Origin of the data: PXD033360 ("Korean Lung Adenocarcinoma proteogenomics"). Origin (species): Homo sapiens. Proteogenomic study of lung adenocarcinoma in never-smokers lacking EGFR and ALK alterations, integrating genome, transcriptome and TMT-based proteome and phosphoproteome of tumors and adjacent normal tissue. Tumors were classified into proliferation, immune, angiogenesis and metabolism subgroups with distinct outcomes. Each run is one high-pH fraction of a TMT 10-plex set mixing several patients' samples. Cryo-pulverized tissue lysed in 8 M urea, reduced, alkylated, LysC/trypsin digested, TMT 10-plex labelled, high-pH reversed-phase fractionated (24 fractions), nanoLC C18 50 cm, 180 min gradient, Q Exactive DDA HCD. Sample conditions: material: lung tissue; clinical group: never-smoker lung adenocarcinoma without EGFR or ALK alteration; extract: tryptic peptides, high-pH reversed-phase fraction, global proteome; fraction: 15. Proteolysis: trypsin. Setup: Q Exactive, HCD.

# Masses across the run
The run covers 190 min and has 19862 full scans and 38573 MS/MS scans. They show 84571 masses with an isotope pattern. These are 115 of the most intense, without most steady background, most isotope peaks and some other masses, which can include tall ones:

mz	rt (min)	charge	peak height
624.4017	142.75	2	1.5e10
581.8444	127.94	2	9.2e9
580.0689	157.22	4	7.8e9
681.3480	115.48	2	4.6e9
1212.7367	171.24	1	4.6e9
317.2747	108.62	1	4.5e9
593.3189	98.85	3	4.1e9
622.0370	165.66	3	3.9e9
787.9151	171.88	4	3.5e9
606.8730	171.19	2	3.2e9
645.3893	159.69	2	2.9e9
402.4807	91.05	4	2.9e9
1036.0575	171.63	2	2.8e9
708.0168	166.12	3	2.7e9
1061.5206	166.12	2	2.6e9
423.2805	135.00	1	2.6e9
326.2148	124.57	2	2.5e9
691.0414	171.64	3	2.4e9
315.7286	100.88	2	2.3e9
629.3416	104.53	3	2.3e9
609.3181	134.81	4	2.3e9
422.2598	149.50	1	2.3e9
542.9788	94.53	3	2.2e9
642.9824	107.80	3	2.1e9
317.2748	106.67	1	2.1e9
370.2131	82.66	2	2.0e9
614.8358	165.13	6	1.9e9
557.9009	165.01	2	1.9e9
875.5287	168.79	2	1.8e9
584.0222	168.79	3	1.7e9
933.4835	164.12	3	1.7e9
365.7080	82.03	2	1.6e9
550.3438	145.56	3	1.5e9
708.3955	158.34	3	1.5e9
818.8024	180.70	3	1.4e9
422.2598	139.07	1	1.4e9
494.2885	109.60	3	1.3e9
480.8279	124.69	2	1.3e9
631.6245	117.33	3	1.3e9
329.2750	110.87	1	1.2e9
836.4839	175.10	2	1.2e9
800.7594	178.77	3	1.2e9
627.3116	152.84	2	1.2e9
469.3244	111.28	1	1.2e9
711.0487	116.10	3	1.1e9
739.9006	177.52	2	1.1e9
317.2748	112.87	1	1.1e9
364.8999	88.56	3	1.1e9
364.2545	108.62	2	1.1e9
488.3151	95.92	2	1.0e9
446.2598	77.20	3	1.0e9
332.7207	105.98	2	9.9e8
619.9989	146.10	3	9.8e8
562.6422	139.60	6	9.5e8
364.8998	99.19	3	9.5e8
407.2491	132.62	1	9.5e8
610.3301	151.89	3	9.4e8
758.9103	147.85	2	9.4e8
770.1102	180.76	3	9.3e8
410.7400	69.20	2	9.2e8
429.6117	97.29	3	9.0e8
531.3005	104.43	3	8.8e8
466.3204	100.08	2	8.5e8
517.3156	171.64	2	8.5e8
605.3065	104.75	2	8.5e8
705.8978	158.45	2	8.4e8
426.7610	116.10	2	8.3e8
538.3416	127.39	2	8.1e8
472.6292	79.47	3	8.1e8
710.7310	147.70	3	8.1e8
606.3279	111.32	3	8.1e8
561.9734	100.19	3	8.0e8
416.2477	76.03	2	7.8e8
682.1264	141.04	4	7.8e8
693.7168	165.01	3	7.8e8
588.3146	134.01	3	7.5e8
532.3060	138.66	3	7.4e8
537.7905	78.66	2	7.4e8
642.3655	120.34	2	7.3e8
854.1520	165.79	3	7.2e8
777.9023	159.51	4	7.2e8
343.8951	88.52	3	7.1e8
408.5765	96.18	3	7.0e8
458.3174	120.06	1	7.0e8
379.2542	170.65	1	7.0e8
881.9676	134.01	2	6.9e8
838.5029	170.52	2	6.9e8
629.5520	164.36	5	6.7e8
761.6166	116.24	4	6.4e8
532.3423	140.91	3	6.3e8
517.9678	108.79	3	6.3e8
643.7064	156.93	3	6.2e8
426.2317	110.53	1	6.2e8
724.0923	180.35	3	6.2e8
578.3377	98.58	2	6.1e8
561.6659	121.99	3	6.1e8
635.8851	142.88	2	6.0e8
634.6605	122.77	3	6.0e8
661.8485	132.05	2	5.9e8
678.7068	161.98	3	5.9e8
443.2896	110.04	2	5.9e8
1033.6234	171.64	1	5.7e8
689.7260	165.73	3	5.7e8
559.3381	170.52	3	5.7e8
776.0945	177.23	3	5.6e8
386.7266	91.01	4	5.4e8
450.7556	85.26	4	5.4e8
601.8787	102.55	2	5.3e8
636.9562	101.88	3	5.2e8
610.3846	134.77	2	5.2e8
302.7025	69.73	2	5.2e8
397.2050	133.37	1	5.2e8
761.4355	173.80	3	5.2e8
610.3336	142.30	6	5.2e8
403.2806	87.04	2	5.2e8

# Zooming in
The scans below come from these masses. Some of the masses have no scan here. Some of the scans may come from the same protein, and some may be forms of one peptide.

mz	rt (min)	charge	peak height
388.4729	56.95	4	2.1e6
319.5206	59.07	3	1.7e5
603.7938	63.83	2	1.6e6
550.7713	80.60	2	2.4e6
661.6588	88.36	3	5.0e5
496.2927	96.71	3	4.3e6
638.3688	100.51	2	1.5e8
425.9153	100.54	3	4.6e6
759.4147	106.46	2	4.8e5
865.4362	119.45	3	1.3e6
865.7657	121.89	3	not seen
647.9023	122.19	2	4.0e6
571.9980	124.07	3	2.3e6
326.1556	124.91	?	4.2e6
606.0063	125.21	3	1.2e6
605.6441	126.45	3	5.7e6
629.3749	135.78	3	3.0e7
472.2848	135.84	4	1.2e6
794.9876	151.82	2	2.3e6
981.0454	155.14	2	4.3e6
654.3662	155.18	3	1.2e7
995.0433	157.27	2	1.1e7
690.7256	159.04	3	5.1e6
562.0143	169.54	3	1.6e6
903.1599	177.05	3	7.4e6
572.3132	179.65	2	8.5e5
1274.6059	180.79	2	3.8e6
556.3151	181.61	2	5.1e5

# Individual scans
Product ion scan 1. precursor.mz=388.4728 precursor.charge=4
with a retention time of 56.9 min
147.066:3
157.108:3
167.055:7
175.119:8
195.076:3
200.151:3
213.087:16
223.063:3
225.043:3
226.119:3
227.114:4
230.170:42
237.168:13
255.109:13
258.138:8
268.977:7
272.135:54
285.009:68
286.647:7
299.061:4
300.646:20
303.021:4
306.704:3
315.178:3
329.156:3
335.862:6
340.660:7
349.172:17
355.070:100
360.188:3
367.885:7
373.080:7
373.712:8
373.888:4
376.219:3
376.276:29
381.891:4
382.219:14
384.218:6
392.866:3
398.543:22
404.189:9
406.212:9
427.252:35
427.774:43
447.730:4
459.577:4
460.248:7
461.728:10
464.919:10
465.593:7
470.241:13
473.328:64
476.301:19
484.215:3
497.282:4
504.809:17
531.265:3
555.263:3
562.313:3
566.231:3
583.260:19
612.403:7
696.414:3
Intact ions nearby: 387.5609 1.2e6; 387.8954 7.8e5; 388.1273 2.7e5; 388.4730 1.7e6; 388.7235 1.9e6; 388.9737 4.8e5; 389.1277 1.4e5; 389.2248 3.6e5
Fragment assignments:
  226.119 internal-PQ
  230.170 cleaved tag
  237.168 y(2)^2
  255.109 b(2)-NH3
  272.135 b(2)
  300.646 b(5)^2
  306.704 y(3)-NH3^2
  329.156 internal-DRG
  340.660 b(6)-NH3^2
  349.172 b(6)^2
  360.188 b(9)^3
  376.276 y(1)
  382.219 internal-PQR
  384.218 precursor-NH3^4
  427.252 y(9)^3
  427.774 y(5)^2
  461.728 b(8)^2
  465.593 y(10)^3
  473.328 y(2)
  476.301 y(6)^2
  504.809 y(7)^2
  531.265 b(9)-NH3^2
  583.260 b(5)-NH3
  612.403 y(3)-NH3
Shortlist:
- RDDRGPPQRPK[TMT6plex] [very high, 99%]

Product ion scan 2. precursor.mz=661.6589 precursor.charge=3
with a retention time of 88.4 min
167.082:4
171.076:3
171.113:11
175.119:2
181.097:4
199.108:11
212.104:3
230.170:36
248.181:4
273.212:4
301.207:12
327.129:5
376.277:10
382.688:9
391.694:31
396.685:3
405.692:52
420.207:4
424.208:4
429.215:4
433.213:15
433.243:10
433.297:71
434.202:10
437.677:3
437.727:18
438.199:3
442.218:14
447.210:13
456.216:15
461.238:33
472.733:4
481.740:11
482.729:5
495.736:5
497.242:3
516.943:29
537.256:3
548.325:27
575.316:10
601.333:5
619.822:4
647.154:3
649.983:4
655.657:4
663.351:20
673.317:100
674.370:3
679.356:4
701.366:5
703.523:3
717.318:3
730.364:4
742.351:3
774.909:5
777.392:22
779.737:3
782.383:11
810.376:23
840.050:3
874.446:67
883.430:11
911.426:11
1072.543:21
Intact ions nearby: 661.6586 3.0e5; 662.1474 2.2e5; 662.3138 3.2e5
Fragment assignments:
  171.113 internal-TP-CO
  181.097 internal-TP-H2O
  199.108 internal-TP
  212.104 internal-PN
  230.170 cleaved tag
  273.212 a(1)
  301.207 b(1)
  327.129 internal-PND
  376.277 y(1)
  396.685 b(5)-H2O^2
  405.692 b(5)^2
  429.215 y(6)-NH3^2
  433.243 a(2)
  433.297 y(2)
  437.727 y(6)^2
  447.210 b(6)-H2O^2
  456.216 b(6)^2
  461.238 b(2)
  495.736 b(7)-H2O^2
  548.325 y(3)
  655.657 precursor-H2O^3
  663.351 y(4)
  673.317 b(4)
  777.392 y(5)
  782.383 a(5)
  810.376 b(5)
  874.446 y(6)
  883.430 a(6)
  911.426 b(6)
  1072.543 y(8)
Shortlist:
- [TMT6plex]-AC[Carbamidomethyl]PDHTPTPNDDGK[TMT6plex] [very high, 99%]

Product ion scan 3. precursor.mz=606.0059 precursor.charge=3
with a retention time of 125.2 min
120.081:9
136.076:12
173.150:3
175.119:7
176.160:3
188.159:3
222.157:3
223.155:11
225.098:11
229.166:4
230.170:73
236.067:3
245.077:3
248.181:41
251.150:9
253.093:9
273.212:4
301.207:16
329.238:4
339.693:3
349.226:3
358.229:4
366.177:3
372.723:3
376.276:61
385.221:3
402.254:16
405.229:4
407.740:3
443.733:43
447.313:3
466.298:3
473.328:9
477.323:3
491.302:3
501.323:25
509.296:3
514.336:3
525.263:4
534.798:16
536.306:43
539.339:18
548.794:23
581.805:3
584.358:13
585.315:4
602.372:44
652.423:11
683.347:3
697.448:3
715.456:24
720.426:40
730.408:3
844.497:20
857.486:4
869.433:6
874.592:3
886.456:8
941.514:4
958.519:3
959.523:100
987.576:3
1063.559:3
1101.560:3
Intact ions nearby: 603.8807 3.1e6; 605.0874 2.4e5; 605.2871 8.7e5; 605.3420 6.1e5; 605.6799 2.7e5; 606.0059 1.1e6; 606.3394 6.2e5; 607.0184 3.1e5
Fragment assignments:
  223.155 internal-HL-CO
  225.098 internal-DH-CO
  230.170 cleaved tag
  245.077 internal-ED
  251.150 internal-HL
  253.093 internal-DH
  273.212 a(1)
  301.207 b(1)
  366.177 internal-DHL
  376.276 y(1)
  402.254 b(2)
  473.328 a(3)
  501.323 b(3)
  536.306 y(2)
  548.794 b(8)^2
  584.358 b(4)-H2O
  602.372 b(4)
  697.448 b(5)-H2O
  715.456 b(5)
  720.426 y(4)
  844.497 b(6)
  857.486 y(5)
  941.514 b(7)-H2O
  959.523 b(7)
  1101.560 y(7)
Shortlist:
- [TMT6plex]-ATVTLEDHLAC[Carbamidomethyl]K[TMT6plex] [very high, 99%]

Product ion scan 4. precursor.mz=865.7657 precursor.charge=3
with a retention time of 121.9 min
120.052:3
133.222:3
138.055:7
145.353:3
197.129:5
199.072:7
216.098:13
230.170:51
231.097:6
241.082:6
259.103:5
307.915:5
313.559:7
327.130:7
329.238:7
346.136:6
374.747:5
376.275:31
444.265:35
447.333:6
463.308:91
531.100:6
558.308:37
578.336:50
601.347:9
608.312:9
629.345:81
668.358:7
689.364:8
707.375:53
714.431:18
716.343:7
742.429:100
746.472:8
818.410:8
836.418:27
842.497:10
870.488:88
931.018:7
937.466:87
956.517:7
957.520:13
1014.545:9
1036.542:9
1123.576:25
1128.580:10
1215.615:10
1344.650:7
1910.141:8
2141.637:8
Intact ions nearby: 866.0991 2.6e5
Fragment assignments:
  216.098 internal-QS
  230.170 cleaved tag
  231.097 internal-TE
  259.103 internal-SGN
  329.238 b(1)
  346.136 internal-SGNS
  376.275 y(1)
  444.265 b(2)
  463.308 y(2)
  558.308 b(3)
  578.336 y(3)
  601.347 a(4)
  629.345 b(4)
  689.364 y(4)-H2O
  707.375 y(4)
  714.431 a(5)
  742.429 b(5)
  818.410 y(5)-H2O
  836.418 y(5)
  842.497 a(6)
  870.488 b(6)
  937.466 y(6)
  957.520 b(7)
  1014.545 b(8)
  1036.542 y(7)
  1123.576 y(8)
  1128.580 b(9)
  1215.615 b(10)
Shortlist:
- [TMT6plex]-VDNALQSGNSQESVTEQ[Deamidated]DSK[TMT6plex] [very high, 99%]

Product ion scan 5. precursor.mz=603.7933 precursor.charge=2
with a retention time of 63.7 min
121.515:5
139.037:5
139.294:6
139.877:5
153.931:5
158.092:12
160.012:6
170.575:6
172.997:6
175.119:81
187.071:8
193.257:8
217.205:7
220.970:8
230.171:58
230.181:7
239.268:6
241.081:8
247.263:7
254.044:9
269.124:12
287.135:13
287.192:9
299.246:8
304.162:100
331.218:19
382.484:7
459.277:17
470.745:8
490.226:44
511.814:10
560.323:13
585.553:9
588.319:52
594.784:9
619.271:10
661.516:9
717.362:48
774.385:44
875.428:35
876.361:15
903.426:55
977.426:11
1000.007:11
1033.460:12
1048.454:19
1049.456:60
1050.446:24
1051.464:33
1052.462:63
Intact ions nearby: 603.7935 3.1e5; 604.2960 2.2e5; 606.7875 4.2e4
Fragment assignments:
  158.092 y(1)-NH3
  175.119 y(1)
  187.071 internal-EG
  230.171 cleaved tag
  287.135 y(2)-NH3
  304.162 y(2)
  331.218 b(1)
  459.277 b(2)
  490.226 y(4)
  560.323 a(3)
  588.319 b(3)
  594.784 precursor-H2O^2
  619.271 y(5)
  717.362 b(4)
  774.385 b(5)
  875.428 a(6)
  903.426 b(6)
Shortlist:
- [TMT6plex]-TQEEGEER [very high, 99%]

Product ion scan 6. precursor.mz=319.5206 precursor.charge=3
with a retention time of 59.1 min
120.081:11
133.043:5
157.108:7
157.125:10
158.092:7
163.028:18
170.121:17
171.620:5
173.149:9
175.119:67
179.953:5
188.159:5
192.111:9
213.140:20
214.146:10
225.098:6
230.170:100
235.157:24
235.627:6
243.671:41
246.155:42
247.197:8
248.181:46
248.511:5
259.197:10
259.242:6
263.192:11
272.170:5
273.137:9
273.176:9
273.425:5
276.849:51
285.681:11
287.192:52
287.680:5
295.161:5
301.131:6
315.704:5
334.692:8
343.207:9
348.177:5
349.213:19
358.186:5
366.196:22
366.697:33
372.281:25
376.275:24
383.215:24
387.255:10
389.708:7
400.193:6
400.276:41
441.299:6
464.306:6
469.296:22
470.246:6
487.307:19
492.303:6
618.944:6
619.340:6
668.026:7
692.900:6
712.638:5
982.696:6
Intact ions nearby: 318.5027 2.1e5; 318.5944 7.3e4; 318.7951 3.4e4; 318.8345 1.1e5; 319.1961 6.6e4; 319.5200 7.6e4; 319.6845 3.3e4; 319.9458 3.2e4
Fragment assignments:
  157.108 y(1)-H2O
  158.092 y(1)-NH3
  175.119 y(1)
  192.111 y(3)^2
  230.170 cleaved tag
  235.627 y(4)^2
  246.155 y(2)
  259.197 a(1)
  287.192 b(1)
  372.281 a(2)
  383.215 y(3)
  400.276 b(2)
  469.296 b(3)-H2O
  470.246 y(4)
  487.307 b(3)
Shortlist:
- [TMT6plex]-GLSSHAR [very high, 99%]

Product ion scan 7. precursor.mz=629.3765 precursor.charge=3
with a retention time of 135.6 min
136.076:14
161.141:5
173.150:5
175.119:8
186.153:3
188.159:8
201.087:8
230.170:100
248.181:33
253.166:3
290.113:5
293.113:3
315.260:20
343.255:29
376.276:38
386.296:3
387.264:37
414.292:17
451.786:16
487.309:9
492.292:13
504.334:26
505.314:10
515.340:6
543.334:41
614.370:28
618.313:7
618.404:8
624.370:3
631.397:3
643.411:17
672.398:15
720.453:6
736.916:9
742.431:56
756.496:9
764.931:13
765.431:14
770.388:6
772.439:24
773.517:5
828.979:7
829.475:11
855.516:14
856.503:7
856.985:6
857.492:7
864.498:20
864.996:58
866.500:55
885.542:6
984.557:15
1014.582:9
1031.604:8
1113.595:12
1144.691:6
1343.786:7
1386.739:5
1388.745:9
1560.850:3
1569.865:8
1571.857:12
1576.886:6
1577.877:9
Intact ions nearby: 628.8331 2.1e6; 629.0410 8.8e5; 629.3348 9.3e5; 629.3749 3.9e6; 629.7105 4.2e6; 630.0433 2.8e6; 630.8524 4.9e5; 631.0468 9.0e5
Fragment assignments:
  201.087 internal-AE
  230.170 cleaved tag
  315.260 a(1)
  343.255 b(1)
  376.276 y(1)
  386.296 a(2)
  387.264 y(4)^2
  414.292 b(2)
  451.786 y(5)^2
  487.309 y(2)-NH3
  504.334 y(2)
  515.340 a(3)
  543.334 b(3)
  614.370 b(4)
  643.411 y(3)-NH3
  672.398 y(9)^2
  736.916 y(10)^2
  742.431 b(5)
  756.496 y(4)-NH3
  772.439 y(11)^2
  773.517 y(4)
  855.516 b(6)
  885.542 y(5)-NH3
  984.557 b(7)
  1014.582 y(6)-NH3
  1031.604 y(6)
  1113.595 b(8)
  1144.691 y(7)
  1343.786 y(9)
Shortlist:
- [TMT6plex]-LAEAQIEELRQK[TMT6plex] [very high, 99%]

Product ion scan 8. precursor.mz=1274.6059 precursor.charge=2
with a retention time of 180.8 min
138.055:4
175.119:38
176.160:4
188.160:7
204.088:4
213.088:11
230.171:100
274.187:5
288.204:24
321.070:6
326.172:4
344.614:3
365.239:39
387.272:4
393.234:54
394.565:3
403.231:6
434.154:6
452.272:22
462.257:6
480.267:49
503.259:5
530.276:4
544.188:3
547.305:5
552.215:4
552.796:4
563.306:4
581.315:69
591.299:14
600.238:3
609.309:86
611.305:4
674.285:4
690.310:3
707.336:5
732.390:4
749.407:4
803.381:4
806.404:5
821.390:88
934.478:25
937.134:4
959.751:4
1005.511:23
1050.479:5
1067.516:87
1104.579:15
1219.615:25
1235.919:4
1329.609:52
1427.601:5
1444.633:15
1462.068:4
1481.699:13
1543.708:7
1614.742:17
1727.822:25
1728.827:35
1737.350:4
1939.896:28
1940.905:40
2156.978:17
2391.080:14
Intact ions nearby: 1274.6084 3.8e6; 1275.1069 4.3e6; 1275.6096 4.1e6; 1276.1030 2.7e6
Fragment assignments:
  175.119 y(1)
  213.088 internal-PD
  230.171 cleaved tag
  274.187 y(2)
  321.070 internal-C[Carbamidomethyl]C[Carbamidomethyl]
  326.172 internal-PDL
  365.239 a(1)
  387.272 y(3)
  393.234 b(1)
  434.154 internal-C[Carbamidomethyl]C[Carbamidomethyl]L
  452.272 a(2)
  462.257 b(2)-H2O
  480.267 b(2)
  530.276 y(4)-NH3
  547.305 y(4)
  581.315 a(3)
  591.299 b(3)-H2O
  609.309 b(3)
  611.305 internal-PDLAVD
  690.310 y(5)-NH3
  707.336 y(5)
  803.381 b(5)-H2O
  806.404 y(6)
  821.390 b(5)
  934.478 b(6)
  1005.511 b(7)
  1050.479 y(8)-NH3
  1067.516 y(8)
  1104.579 b(8)
  1219.615 b(9)
  1329.609 y(10)
  1427.601 y(11)-NH3
  1444.633 y(11)
  1481.699 b(11)
  1543.708 y(12)
  1614.742 y(13)
  1727.822 y(14)
  1728.827 y(14)+i
  1939.896 y(16)
  1940.905 y(16)+i
Shortlist:
- [TMT6plex]-YSEPDLAVDFDNFVC[Carbamidomethyl]C[Carbamidomethyl]LVR [very high, 99%]

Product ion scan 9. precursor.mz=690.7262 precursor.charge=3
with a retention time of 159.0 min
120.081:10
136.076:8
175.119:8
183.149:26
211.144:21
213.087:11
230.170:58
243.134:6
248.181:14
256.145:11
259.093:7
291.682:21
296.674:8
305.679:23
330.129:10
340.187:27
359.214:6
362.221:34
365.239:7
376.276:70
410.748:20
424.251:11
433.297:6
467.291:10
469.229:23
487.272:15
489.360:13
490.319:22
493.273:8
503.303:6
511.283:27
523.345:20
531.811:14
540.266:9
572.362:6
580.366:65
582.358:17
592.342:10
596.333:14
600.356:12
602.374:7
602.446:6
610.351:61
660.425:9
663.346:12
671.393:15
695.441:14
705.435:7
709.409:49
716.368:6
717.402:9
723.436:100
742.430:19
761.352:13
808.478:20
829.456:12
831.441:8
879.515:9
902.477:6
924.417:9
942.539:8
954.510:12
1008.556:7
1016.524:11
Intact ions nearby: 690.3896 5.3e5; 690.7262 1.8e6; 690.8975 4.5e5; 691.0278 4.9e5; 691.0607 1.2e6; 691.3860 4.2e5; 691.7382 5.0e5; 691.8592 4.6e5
Fragment assignments:
  120.081 imm(F)
  183.149 internal-LP-CO
  211.144 internal-LP
  230.170 cleaved tag
  243.134 internal-LE
  256.145 b(3)^2
  259.093 internal-EE
  296.674 b(4)-H2O^2
  305.679 b(4)^2
  330.129 internal-EEA
  340.187 internal-PLE
  362.221 b(5)^2
  376.276 y(1)
  410.748 b(6)^2
  424.251 b(2)
  467.291 b(7)^2
  469.229 internal-PLEE
  493.273 b(3)-H2O
  511.283 b(3)
  523.345 y(2)
  531.811 b(8)^2
  540.266 internal-PLEEA
  580.366 y(3)
  582.358 a(4)
  592.342 b(4)-H2O
  596.333 b(9)^2
  610.351 b(4)
  695.441 a(5)
  709.409 y(4)
  723.436 b(5)
  808.478 y(5)
  879.515 y(6)
  1008.556 y(7)
Shortlist:
- [TMT6plex]-GHSVLPLEEAVEGFK[TMT6plex] [very high, 99%]

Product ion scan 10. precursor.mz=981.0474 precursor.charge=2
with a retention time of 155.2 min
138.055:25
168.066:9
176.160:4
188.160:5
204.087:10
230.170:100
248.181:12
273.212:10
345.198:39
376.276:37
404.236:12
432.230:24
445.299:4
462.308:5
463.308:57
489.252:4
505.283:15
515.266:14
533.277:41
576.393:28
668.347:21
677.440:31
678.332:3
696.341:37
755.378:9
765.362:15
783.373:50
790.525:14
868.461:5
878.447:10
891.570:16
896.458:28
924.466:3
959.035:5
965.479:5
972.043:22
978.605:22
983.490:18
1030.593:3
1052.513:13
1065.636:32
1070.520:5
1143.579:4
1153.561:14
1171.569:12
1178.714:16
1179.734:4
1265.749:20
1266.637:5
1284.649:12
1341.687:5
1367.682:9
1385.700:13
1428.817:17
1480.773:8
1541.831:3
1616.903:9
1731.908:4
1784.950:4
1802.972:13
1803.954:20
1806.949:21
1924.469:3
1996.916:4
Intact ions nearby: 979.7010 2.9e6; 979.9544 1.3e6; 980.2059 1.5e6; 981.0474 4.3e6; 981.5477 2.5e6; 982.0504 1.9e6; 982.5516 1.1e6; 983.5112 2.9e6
Fragment assignments:
  230.170 cleaved tag
  345.198 b(1)
  376.276 y(1)
  404.236 a(2)
  432.230 b(2)
  445.299 y(2)-H2O
  463.308 y(2)
  505.283 a(3)
  515.266 b(3)-H2O
  533.277 b(3)
  576.393 y(3)
  668.347 a(4)
  677.440 y(4)
  678.332 b(4)-H2O
  696.341 b(4)
  755.378 a(5)
  765.362 b(5)-H2O
  783.373 b(5)
  790.525 y(5)
  868.461 a(6)
  878.447 b(6)-H2O
  891.570 y(6)
  896.458 b(6)
  965.479 b(7)-H2O
  972.043 precursor-H2O^2
  978.605 y(7)
  983.490 b(7)
  1052.513 b(8)-H2O
  1065.636 y(8)
  1070.520 b(8)
  1143.579 a(9)
  1153.561 b(9)-H2O
  1171.569 b(9)
  1178.714 y(9)
  1265.749 y(10)
  1266.637 b(10)-H2O
  1284.649 b(10)
  1367.682 b(11)-H2O
  1385.700 b(11)
  1428.817 y(11)
  1480.773 b(12)-H2O
  1616.903 y(13)
Shortlist:
- [TMT6plex]-DSTYSLSSTLTLSK[TMT6plex] [very high, 99%]

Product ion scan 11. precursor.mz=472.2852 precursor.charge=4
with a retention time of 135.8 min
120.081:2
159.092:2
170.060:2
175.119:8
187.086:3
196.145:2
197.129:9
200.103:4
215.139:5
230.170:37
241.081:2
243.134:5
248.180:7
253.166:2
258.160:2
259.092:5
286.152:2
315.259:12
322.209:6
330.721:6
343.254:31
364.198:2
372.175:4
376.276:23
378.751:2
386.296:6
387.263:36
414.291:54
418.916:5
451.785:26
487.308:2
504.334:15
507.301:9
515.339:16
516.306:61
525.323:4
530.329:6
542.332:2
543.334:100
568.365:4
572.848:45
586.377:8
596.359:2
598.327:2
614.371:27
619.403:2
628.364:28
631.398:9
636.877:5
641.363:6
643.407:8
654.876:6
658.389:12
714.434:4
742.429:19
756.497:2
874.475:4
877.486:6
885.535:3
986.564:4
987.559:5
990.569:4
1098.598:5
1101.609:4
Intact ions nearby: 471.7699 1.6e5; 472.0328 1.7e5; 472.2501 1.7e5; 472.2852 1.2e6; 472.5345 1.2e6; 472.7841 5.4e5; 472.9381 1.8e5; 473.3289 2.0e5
Same neutral mass as scan 7, in a different charge state and at about the same time. Shared peaks include scan 7's b(2), b(3), b(4), b(5), y(1), y(2), y(4)^2 and y(5)^2.
Fragment assignments:
  200.103 internal-AQ
  215.139 internal-IE-CO
  230.170 cleaved tag
  241.081 internal-EE-H2O
  243.134 internal-IE
  259.092 internal-EE
  315.259 a(1)
  322.209 y(3)-NH3^2
  330.721 y(3)^2
  343.254 b(1)
  372.175 internal-IEE
  376.276 y(1)
  378.751 y(4)-NH3^2
  386.296 a(2)
  387.263 y(4)^2
  414.291 b(2)
  451.785 y(5)^2
  487.308 y(2)-NH3
  504.334 y(2)
  507.301 y(6)-H2O^2
  515.339 a(3)
  516.306 y(6)^2
  525.323 b(3)-H2O
  543.334 b(3)
  572.848 y(7)^2
  586.377 a(4)
  596.359 b(4)-H2O
  614.371 b(4)
  628.364 y(8)-NH3^2
  636.877 y(8)^2
  643.407 y(3)-NH3
  714.434 a(5)
  742.429 b(5)
  756.497 y(4)-NH3
  885.535 y(5)-NH3
Shortlist:
- [TMT6plex]-LAEAQIEELRQK[TMT6plex] [very high, 99%]

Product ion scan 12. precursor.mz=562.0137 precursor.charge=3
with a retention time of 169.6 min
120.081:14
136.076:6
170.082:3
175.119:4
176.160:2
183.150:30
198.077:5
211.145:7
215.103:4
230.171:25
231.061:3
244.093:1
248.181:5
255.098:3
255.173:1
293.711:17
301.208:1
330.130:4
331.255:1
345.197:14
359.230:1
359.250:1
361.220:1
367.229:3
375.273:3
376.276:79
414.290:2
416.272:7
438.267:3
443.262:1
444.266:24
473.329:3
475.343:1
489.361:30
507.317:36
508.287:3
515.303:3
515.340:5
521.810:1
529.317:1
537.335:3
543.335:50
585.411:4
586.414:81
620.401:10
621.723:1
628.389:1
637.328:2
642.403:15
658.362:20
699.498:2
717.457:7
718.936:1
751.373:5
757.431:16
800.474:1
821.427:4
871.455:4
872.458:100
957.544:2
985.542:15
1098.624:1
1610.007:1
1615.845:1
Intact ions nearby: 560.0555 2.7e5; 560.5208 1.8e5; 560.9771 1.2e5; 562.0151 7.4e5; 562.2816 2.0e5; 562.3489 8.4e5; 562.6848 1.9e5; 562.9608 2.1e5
Fragment assignments:
  183.150 internal-LP-CO
  211.145 internal-LP
  215.103 internal-VD
  230.171 cleaved tag
  231.061 internal-DD
  293.711 y(3)^2
  330.130 internal-VDD
  345.197 b(1)
  359.250 y(1)-NH3
  376.276 y(1)
  416.272 a(2)
  444.266 b(2)
  489.361 y(2)
  515.340 a(3)
  543.335 b(3)
  586.414 y(3)
  642.403 b(4)
  699.498 y(4)
  757.431 b(5)
  872.458 b(6)
  957.544 a(7)
  985.542 b(7)
  1098.624 b(8)
Shortlist:
- [TMT6plex]-DVVVDDLLPIK[TMT6plex] [very high, 99%]

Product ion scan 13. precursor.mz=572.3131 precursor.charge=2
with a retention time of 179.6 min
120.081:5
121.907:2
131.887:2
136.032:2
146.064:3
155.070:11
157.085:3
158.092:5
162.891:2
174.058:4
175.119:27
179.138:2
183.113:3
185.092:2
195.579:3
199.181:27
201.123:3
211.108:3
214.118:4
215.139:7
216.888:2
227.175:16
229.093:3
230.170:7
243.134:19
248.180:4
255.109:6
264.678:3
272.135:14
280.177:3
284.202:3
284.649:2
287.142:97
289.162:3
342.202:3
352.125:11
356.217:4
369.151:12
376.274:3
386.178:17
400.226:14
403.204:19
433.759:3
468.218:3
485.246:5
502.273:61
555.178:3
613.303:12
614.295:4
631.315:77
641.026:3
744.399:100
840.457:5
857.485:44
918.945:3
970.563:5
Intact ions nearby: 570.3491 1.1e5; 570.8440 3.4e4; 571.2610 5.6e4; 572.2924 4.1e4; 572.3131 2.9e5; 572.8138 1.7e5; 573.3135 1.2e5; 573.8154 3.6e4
Fragment assignments:
  146.064 a(1)
  158.092 y(1)-NH3
  174.058 b(1)
  175.119 y(1)
  199.181 internal-IL-CO
  214.118 internal-VN
  215.139 internal-LE-CO
  227.175 internal-IL
  229.093 internal-NN
  243.134 internal-LE
  272.135 y(2)-NH3
  287.142 b(2)
  289.162 y(2)
  342.202 internal-LEV
  356.217 internal-LLE
  386.178 y(3)-NH3
  400.226 b(3)
  403.204 y(3)
  485.246 y(4)-NH3
  502.273 y(4)
  613.303 y(5)-H2O
  631.315 y(5)
  744.399 y(6)
  840.457 y(7)-NH3
  857.485 y(7)
  970.563 y(8)
Shortlist:
- [Acetyl]-MILLEVNNR [very high, 99%]

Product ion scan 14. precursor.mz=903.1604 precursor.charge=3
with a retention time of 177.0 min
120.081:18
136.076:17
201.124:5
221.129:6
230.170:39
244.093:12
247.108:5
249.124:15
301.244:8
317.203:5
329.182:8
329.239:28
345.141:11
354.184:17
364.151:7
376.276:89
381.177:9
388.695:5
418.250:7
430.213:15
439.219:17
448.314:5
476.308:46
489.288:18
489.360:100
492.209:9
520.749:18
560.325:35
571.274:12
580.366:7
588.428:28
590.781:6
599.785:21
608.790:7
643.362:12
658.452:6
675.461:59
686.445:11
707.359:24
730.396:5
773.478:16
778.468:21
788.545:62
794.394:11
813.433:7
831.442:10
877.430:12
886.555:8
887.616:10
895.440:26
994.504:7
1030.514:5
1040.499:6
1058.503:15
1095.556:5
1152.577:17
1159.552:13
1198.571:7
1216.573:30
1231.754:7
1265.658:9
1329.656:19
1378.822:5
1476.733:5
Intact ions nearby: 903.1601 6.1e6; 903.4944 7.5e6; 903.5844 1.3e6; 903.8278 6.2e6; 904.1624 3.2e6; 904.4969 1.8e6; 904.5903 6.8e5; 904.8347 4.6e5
Fragment assignments:
  120.081 imm(F)
  136.076 imm(Y)
  201.124 internal-LS
  221.129 internal-FT-CO
  230.170 cleaved tag
  244.093 internal-DQ
  249.124 internal-FT
  317.203 b(1)
  345.141 internal-TDQ
  364.151 internal-FTD
  376.276 y(1)
  418.250 b(2)
  489.288 b(3)
  489.360 y(2)
  492.209 internal-FTDQ
  560.325 b(4)
  588.428 y(3)
  643.362 b(5)-CH4SO
  675.461 y(4)
  707.359 b(5)
  730.396 b(6)-CH4SO
  788.545 y(5)
  794.394 b(6)
  831.442 b(7)-CH4SO
  877.430 b(7)-H2O
  887.616 y(6)
  895.440 b(7)
  994.504 b(8)-CH4SO
  1030.514 a(8)
  1040.499 b(8)-H2O
  1058.503 b(8)
  1095.556 b(9)-CH4SO
  1152.577 b(10)-CH4SO
  1159.552 b(9)
  1198.571 b(10)-H2O
  1216.573 b(10)
  1231.754 y(9)
  1265.658 b(11)-CH4SO
  1329.656 b(11)
  1378.822 y(10)
  1476.733 b(12)
Shortlist:
- [TMT6plex]-STAAM[Oxidation]STYTGIFTDQVLSVLK[TMT6plex] [very high, 99%]

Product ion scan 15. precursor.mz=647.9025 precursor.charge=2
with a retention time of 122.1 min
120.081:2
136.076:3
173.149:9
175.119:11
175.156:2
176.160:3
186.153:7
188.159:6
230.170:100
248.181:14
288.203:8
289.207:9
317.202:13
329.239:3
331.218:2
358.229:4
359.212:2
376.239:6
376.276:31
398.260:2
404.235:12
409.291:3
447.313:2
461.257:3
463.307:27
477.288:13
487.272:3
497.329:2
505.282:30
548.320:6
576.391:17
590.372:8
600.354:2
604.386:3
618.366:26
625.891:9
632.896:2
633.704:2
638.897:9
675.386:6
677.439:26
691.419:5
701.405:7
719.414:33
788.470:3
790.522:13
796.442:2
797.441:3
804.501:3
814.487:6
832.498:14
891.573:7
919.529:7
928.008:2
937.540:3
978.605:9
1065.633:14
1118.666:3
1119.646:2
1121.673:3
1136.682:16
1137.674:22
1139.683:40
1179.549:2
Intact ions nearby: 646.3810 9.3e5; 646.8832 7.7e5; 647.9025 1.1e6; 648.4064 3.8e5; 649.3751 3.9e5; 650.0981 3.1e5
Relative to scan 10, the neutral mass is about 666.29 Da lighter. Shared peaks include scan 10's y(1), y(2), y(3), y(4), y(5), y(6) and y(7). Moved by the same mass: scan 10's b(7) to 317.202 (b(1) here), b(8) to 404.235 (b(2) here), b(9) to 505.282 (b(3) here), b(10) to 618.366 (b(4) here), b(11) to 719.414 (b(5) here).
Fragment assignments:
  230.170 cleaved tag
  289.207 a(1)
  317.202 b(1)
  376.239 a(2)
  376.276 y(1)
  404.235 b(2)
  463.307 y(2)
  477.288 a(3)
  487.272 b(3)-H2O
  505.282 b(3)
  576.391 y(3)
  590.372 a(4)
  600.354 b(4)-H2O
  618.366 b(4)
  638.897 precursor-H2O^2
  677.439 y(4)
  691.419 a(5)
  701.405 b(5)-H2O
  719.414 b(5)
  790.522 y(5)
  804.501 a(6)
  814.487 b(6)-H2O
  832.498 b(6)
  891.573 y(6)
  919.529 b(7)
  978.605 y(7)
Shortlist:
- [TMT6plex]-SSTLTLSK[TMT6plex] [very high, 99%]

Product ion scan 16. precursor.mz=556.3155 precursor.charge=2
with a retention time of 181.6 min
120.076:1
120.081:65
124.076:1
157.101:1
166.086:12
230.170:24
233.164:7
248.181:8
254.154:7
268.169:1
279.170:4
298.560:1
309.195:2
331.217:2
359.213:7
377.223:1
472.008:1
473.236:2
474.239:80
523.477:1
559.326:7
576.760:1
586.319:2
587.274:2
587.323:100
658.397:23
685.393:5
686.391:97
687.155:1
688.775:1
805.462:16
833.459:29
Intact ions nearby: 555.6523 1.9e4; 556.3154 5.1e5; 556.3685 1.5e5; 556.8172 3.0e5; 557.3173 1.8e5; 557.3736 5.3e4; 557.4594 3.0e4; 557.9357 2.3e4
Fragment assignments:
  120.081 imm(F)
  166.086 y(1)
  230.170 cleaved tag
  279.170 y(2)
  331.217 a(1)
  359.213 b(1)
  474.239 b(2)
  559.326 a(3)
  587.323 b(3)
  658.397 a(4)
  686.391 b(4)
  805.462 a(5)
  833.459 b(5)
Shortlist:
- [TMT6plex]-EDLVFIF [very high, 99%]

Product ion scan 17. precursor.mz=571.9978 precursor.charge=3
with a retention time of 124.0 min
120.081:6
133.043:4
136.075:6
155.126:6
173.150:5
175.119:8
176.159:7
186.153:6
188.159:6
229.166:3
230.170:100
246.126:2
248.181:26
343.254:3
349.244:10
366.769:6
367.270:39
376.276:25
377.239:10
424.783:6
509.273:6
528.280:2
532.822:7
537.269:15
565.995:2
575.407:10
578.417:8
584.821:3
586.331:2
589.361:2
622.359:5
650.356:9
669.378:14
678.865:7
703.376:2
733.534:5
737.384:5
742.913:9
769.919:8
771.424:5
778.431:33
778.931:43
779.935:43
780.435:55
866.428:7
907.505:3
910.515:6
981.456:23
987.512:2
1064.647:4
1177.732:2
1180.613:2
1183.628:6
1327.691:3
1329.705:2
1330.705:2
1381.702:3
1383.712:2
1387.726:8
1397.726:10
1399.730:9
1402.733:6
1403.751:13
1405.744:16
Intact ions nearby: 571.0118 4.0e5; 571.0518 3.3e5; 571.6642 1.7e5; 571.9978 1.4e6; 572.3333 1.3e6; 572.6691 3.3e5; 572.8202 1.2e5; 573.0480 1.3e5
Fragment assignments:
  120.081 imm(F)
  133.043 imm(C(cam))
  230.170 cleaved tag
  349.244 a(1)
  367.270 y(2)^2
  376.276 y(1)
  377.239 b(1)
  424.783 y(3)^2
  509.273 a(2)
  532.822 y(5)^2
  537.269 b(2)
  565.995 precursor-H2O^3
  589.361 y(6)^2
  622.359 a(3)
  650.356 b(3)
  669.378 y(7)^2
  733.534 y(2)
  737.384 b(4)
  866.428 b(5)
  981.456 b(6)
Shortlist:
- [TMT6plex]-FC[Carbamidomethyl]LSEDK[TMT6plex]K[TMT6plex] [very high, 99%]

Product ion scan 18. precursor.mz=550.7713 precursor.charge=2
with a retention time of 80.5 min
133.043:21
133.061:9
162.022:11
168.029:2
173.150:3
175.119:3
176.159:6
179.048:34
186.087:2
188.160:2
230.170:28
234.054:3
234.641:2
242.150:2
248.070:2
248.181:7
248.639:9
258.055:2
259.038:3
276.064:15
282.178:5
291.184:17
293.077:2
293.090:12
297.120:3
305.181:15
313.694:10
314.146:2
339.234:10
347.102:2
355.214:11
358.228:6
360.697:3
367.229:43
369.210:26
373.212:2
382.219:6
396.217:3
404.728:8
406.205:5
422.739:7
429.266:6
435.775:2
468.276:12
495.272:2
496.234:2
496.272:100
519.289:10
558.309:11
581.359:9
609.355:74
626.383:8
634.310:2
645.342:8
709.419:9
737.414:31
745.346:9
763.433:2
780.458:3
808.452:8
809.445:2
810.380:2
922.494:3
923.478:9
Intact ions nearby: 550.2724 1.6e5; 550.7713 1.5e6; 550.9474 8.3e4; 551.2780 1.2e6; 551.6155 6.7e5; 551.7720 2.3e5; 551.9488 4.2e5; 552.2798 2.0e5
Fragment assignments:
  133.043 imm(C(cam))
  179.048 y(1)
  186.087 internal-AN
  230.170 cleaved tag
  242.150 internal-LQ
  276.064 y(2)-NH3
  293.090 y(2)
  314.146 internal-QAN
  339.234 a(1)
  347.102 y(3)-NH3
  360.697 b(4)-NH3^2
  367.229 b(1)
  369.210 b(4)^2
  396.217 b(5)-NH3^2
  404.728 b(5)^2
  468.276 a(2)
  496.272 b(2)
  581.359 a(3)
  609.355 b(3)
  709.419 a(4)
  737.414 b(4)
  780.458 a(5)
  808.452 b(5)
  922.494 b(6)
Shortlist:
- [TMT6plex]-HELQANC[Carbamidomethyl] [very high, 98%]

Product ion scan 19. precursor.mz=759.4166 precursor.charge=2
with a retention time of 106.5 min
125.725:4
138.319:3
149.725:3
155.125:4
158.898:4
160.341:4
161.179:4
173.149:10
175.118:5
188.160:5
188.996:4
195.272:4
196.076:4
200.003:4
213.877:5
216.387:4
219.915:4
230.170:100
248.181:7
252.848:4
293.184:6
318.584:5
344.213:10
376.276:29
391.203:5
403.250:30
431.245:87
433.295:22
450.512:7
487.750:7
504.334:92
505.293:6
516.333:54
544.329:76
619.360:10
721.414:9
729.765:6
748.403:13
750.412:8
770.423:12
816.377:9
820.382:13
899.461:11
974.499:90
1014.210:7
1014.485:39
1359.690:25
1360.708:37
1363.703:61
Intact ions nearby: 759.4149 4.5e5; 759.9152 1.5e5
Fragment assignments:
  230.170 cleaved tag
  344.213 b(2)
  376.276 y(1)
  403.250 a(3)
  431.245 b(3)
  433.295 y(2)
  487.750 y(7)^2
  504.334 y(3)
  516.333 a(4)
  544.329 b(4)
  619.360 y(4)
  748.403 y(5)
  750.412 precursor-H2O^2
  770.423 b(6)
  899.461 b(7)
  974.499 y(7)
  1014.485 b(8)
Shortlist:
- [TMT6plex]-GGSIPEEDAGK[TMT6plex] [very high, 99%]

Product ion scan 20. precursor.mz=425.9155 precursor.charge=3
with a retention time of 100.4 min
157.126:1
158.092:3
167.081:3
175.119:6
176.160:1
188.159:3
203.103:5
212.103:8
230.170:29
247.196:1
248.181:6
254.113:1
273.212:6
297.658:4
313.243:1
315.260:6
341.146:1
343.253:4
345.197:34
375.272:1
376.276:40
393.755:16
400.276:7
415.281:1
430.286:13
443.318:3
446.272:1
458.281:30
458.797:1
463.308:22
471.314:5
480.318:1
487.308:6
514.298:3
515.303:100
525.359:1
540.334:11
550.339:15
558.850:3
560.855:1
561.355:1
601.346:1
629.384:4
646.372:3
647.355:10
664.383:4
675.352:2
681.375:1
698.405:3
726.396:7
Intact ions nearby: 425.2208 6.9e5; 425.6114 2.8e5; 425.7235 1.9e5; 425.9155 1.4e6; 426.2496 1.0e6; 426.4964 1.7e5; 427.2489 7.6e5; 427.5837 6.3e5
Fragment assignments:
  212.103 internal-PN
  230.170 cleaved tag
  345.197 b(1)
  376.276 y(1)
  430.286 a(2)
  458.281 b(2)
  463.308 y(2)
  487.308 a(3)
  515.303 b(3)
  550.339 y(3)
  646.372 y(4)-H2O
  647.355 y(4)-NH3
  664.383 y(4)
  698.405 a(5)
  726.396 b(5)
Shortlist:
- [TMT6plex]-DLGPNSSK[TMT6plex] [very high, 99%]

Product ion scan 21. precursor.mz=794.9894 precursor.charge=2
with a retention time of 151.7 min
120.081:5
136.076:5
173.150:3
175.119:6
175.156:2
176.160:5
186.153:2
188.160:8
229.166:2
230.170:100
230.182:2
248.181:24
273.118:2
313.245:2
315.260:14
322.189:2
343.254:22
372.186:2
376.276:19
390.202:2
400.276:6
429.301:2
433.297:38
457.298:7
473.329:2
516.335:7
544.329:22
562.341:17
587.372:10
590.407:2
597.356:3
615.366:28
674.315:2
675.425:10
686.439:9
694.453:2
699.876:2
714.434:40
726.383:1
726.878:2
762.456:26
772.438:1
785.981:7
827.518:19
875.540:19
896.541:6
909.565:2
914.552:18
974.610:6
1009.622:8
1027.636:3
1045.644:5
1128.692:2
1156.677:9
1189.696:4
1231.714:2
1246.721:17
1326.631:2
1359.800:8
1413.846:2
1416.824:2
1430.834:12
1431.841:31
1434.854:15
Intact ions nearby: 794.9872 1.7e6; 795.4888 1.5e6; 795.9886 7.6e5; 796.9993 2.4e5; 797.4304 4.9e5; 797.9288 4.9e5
Fragment assignments:
  230.170 cleaved tag
  273.118 internal-GGSA
  315.260 a(1)
  343.254 b(1)
  376.276 y(1)
  400.276 b(2)
  429.301 a(3)
  433.297 y(2)
  457.298 b(3)
  516.335 a(4)
  544.329 b(4)
  562.341 y(3)
  587.372 a(5)
  597.356 b(5)-H2O
  615.366 b(5)
  675.425 y(4)
  686.439 a(6)
  714.434 b(6)
  762.456 y(5)
  785.981 precursor-H2O^2
  827.518 b(7)
  875.540 y(6)
  896.541 b(8)-H2O
  914.552 b(8)
  974.610 y(7)
  1009.622 b(9)-H2O
  1027.636 b(9)
  1045.644 y(8)
  1156.677 b(10)
  1189.696 y(10)
  1246.721 y(11)
Shortlist:
- [TMT6plex]-LGGSAVISLEGK[TMT6plex] [very high, 99%]

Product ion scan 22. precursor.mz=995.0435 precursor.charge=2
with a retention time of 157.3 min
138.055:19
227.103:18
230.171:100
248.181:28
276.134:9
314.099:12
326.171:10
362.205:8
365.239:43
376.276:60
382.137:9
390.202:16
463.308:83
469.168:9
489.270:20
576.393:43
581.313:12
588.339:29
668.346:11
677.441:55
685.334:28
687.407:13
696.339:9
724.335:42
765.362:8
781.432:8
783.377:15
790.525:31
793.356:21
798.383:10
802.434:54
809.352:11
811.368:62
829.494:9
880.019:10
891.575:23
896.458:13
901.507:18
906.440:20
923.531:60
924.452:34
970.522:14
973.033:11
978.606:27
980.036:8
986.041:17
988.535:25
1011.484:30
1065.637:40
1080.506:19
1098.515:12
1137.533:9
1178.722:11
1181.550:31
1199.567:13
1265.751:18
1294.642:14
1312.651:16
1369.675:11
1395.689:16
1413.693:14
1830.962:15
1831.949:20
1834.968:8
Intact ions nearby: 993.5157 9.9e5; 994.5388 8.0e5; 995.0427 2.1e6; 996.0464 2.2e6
Against scan 10, the neutral mass is about 27.99 Da heavier. The peaks in common include that scan's y(3), y(4), y(5), y(6), y(7), y(8), y(9) and y(10). Shifted by that mass: that scan's b(4) to 724.335, b(5) to 811.368, b(6) to 924.452, b(7) to 1011.484, b(8) to 1098.515.
Fragment assignments:
  230.171 cleaved tag
  376.276 y(1)
  463.308 y(2)
  576.393 y(3)
  677.441 y(4)
  696.339 a(4)
  724.335 b(4)
  783.377 a(5)
  790.525 y(5)
  793.356 b(5)-H2O
  811.368 b(5)
  891.575 y(6)
  896.458 a(6)
  906.440 b(6)-H2O
  924.452 b(6)
  978.606 y(7)
  986.041 precursor-H2O^2
  1011.484 b(7)
  1065.637 y(8)
  1080.506 b(8)-H2O
  1098.515 b(8)
  1178.722 y(9)
  1181.550 b(9)-H2O
  1199.567 b(9)
  1265.751 y(10)
  1294.642 b(10)-H2O
  1312.651 b(10)
  1395.689 b(11)-H2O
  1413.693 b(11)
Shortlist:
- [TMT6plex]-DS[Formyl]TYSLSSTLTLSK[TMT6plex] [low, 50%]
- [TMT6plex]-DST[Formyl]YSLSSTLTLSK[TMT6plex] [very low, 35%]

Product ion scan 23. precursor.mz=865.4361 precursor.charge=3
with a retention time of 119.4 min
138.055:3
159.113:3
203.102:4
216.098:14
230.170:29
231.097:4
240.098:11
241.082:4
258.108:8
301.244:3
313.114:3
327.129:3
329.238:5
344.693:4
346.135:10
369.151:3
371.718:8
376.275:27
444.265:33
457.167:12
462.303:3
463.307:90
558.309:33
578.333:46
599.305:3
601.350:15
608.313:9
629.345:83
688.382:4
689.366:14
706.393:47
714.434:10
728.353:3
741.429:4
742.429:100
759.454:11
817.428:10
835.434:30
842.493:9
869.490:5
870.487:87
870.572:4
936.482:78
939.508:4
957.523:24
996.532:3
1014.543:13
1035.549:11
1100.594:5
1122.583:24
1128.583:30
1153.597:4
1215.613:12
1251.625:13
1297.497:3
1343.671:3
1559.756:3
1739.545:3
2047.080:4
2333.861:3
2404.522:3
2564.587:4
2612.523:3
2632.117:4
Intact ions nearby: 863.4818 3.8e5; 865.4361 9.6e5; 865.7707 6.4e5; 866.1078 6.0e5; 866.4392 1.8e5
Against scan 4, this peptide measures about 0.99 Da lighter. The peaks in common include scan 4's b(6), b(7), b(8), b(9), b(10), y(1), y(2) and y(3). Shifted by that mass: that scan's y(4) to 706.393, y(5) to 835.434, y(6) to 936.482, y(7) to 1035.549, y(8) to 1122.583.
Fragment assignments:
  203.102 internal-TE-CO
  216.098 internal-QS
  230.170 cleaved tag
  231.097 internal-TE
  240.098 internal-QE-H2O
  258.108 internal-QE
  301.244 a(1)
  329.238 b(1)
  344.693 y(4)-H2O^2
  346.135 internal-SGNS
  376.275 y(1)
  444.265 b(2)
  463.307 y(2)
  558.309 b(3)
  578.333 y(3)
  601.350 a(4)
  629.345 b(4)
  688.382 y(4)-H2O
  689.366 y(4)-NH3
  706.393 y(4)
  714.434 a(5)
  742.429 b(5)
  817.428 y(5)-H2O
  835.434 y(5)
  842.493 a(6)
  870.487 b(6)
  936.482 y(6)
  939.508 b(7)-H2O
  957.523 b(7)
  996.532 b(8)-H2O
  1014.543 b(8)
  1035.549 y(7)
  1100.594 a(9)
  1122.583 y(8)
  1128.583 b(9)
  1215.613 b(10)
  1251.625 y(9)
  1343.671 b(11)
  1559.756 b(13)
Shortlist:
- [TMT6plex]-VDNALQSGNSQESVTEQDSK[TMT6plex] [very high, 99%]

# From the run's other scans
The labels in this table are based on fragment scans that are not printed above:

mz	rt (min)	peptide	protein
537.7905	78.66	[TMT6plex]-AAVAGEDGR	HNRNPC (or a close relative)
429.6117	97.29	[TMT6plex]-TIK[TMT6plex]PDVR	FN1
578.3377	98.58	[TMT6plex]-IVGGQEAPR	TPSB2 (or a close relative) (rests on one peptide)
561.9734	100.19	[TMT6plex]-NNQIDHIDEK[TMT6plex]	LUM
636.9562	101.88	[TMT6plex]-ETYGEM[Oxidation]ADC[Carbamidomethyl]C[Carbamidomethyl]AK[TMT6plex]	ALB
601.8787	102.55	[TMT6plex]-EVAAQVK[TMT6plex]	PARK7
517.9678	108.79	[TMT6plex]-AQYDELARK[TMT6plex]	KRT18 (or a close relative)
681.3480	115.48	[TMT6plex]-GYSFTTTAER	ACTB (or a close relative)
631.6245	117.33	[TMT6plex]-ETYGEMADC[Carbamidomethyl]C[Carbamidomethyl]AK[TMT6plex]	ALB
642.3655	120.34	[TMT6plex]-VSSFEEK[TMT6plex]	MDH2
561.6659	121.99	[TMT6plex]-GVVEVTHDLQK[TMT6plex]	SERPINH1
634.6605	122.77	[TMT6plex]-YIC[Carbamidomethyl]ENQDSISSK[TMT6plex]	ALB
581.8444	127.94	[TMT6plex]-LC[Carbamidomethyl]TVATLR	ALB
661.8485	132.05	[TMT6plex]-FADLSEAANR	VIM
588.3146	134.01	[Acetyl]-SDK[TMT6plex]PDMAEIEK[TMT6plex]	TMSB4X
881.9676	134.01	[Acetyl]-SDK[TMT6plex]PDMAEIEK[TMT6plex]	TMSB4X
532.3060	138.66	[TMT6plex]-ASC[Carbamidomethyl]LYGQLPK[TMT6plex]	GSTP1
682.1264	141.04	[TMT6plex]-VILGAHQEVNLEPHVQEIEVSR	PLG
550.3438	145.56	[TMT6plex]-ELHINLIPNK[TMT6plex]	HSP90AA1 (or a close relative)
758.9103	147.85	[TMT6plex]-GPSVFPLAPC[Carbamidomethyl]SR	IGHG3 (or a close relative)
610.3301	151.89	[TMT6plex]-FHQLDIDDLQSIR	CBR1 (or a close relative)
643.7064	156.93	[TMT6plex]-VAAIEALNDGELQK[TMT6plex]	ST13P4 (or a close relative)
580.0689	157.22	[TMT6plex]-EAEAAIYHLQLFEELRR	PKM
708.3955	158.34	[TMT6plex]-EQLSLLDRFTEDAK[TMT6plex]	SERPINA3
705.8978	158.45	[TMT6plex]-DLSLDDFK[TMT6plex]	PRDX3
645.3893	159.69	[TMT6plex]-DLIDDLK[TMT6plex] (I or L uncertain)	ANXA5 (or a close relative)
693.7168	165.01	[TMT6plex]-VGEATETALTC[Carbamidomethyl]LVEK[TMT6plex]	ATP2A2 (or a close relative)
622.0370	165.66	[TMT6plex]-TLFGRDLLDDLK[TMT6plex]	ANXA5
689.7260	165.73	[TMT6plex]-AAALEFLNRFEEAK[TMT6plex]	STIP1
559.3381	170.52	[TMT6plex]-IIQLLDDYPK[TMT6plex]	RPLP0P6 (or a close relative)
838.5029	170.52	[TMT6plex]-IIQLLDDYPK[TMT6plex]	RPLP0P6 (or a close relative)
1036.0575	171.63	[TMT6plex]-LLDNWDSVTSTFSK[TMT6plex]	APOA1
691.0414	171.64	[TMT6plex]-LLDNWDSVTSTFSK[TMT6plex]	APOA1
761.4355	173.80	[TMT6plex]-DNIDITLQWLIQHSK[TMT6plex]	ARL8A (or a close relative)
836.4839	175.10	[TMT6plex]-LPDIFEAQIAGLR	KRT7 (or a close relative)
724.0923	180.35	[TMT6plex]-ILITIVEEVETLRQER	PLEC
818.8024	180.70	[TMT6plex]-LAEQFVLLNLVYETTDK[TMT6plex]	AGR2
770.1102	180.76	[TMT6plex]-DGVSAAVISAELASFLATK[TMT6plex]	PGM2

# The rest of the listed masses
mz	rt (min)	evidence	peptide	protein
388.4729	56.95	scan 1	RDDRGPPQRPK[TMT6plex]	EIF4B
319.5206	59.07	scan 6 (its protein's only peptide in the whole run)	[TMT6plex]-GLSSHAR	WIZ (rests on one peptide)
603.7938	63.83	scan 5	[TMT6plex]-TQEEGEER	DIABLO
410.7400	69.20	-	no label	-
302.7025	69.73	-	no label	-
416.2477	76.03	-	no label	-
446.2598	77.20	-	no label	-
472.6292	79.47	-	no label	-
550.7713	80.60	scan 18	[TMT6plex]-HELQANC[Carbamidomethyl]	CFL1
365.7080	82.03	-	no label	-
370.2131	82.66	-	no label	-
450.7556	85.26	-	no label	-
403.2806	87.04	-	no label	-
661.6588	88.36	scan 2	[TMT6plex]-AC[Carbamidomethyl]PDHTPTPNDDGK[TMT6plex]	GOLGA5
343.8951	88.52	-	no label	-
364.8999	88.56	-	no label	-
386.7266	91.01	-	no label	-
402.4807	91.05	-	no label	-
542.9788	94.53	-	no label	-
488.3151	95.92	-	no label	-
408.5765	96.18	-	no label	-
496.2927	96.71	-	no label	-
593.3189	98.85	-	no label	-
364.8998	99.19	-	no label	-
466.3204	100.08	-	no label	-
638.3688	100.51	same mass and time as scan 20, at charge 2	[TMT6plex]-DLGPNSSK[TMT6plex]	CAPN1
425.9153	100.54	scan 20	[TMT6plex]-DLGPNSSK[TMT6plex]	CAPN1
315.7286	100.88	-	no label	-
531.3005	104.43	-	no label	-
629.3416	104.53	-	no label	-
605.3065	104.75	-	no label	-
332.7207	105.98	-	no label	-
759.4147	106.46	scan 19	[TMT6plex]-GGSIPEEDAGK[TMT6plex]	NIT2
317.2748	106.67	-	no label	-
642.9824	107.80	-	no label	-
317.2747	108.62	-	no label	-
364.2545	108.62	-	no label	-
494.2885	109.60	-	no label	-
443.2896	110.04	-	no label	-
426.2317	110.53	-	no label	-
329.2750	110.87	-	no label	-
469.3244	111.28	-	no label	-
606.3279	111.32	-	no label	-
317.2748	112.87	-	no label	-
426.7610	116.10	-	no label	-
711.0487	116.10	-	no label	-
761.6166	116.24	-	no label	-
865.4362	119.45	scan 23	[TMT6plex]-VDNALQSGNSQESVTEQDSK[TMT6plex]	IGKC (or a close relative)
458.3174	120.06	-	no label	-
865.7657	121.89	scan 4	[TMT6plex]-VDNALQSGNSQESVTEQ[Deamidated]DSK[TMT6plex]	IGKC (or a close relative)
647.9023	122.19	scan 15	[TMT6plex]-SSTLTLSK[TMT6plex]	IGKC (or a close relative)
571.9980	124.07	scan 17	[TMT6plex]-FC[Carbamidomethyl]LSEDK[TMT6plex]K[TMT6plex]	CFL1
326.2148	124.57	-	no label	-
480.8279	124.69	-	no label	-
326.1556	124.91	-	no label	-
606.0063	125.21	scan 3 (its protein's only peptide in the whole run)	[TMT6plex]-ATVTLEDHLAC[Carbamidomethyl]K[TMT6plex]	PDGFB (rests on one peptide)
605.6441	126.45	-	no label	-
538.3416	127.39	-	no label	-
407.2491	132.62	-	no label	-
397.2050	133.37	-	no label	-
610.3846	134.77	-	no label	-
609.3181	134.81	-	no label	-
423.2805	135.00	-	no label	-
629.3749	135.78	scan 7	[TMT6plex]-LAEAQIEELRQK[TMT6plex]	DIABLO
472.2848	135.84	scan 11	[TMT6plex]-LAEAQIEELRQK[TMT6plex]	DIABLO
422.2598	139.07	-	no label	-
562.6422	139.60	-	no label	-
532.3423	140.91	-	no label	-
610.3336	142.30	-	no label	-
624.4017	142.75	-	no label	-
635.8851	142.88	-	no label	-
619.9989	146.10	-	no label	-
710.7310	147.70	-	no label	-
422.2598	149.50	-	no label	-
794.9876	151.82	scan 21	[TMT6plex]-LGGSAVISLEGK[TMT6plex]	CFL1
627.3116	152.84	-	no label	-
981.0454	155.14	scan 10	[TMT6plex]-DSTYSLSSTLTLSK[TMT6plex]	IGKC (or a close relative)
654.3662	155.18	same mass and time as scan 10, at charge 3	[TMT6plex]-DSTYSLSSTLTLSK[TMT6plex]	IGKC (or a close relative)
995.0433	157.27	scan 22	[TMT6plex]-DS[Formyl]TYSLSSTLTLSK[TMT6plex] (site uncertain)	IGKC (or a close relative)
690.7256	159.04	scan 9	[TMT6plex]-GHSVLPLEEAVEGFK[TMT6plex]	TRIM27
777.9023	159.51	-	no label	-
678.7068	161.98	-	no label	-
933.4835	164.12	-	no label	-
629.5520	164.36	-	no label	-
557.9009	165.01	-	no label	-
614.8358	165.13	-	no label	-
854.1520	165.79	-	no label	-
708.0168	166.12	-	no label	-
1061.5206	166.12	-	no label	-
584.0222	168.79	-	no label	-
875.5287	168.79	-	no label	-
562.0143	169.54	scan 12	[TMT6plex]-DVVVDDLLPIK[TMT6plex]	CAPN1
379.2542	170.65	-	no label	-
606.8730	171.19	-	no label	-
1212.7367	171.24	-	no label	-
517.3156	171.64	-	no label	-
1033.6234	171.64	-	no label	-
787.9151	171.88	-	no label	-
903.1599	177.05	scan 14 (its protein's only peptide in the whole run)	[TMT6plex]-STAAM[Oxidation]STYTGIFTDQVLSVLK[TMT6plex]	APOC2 (rests on one peptide)
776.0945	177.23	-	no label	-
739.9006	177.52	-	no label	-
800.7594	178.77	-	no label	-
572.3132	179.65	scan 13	[Acetyl]-MILLEVNNR	ARPC2
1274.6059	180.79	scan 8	[TMT6plex]-YSEPDLAVDFDNFVC[Carbamidomethyl]C[Carbamidomethyl]LVR	CAPN1
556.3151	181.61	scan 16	[TMT6plex]-EDLVFIF	CFL1 (or a close relative)

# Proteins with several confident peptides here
- Scans 4, 10, 15, 22 and 23: 3 peptides of Immunoglobulin kappa constant (IGKC, P01834). These scans cover residues 43-76 of its 107 residues. Each could also come from a close relative.
- Scans 5, 7 and 11: 2 peptides of Diablo IAP-binding mitochondrial protein (DIABLO, Q9NR28). These scans cover residues 208-227 of its 239 residues.
- Scans 8, 12 and 20: 3 peptides of Calpain-1 catalytic subunit (CAPN1, P07384). These scans cover residues 72-79, 161-171 and 663-681 of its 714 residues.
- Scans 16, 17, 18 and 21: 4 peptides of Cofilin-1 (CFL1, P23528). These scans cover residues 38-45, 97-103, 133-139 and 153-164 of its 166 residues. 1 of the peptides could also come from a close relative.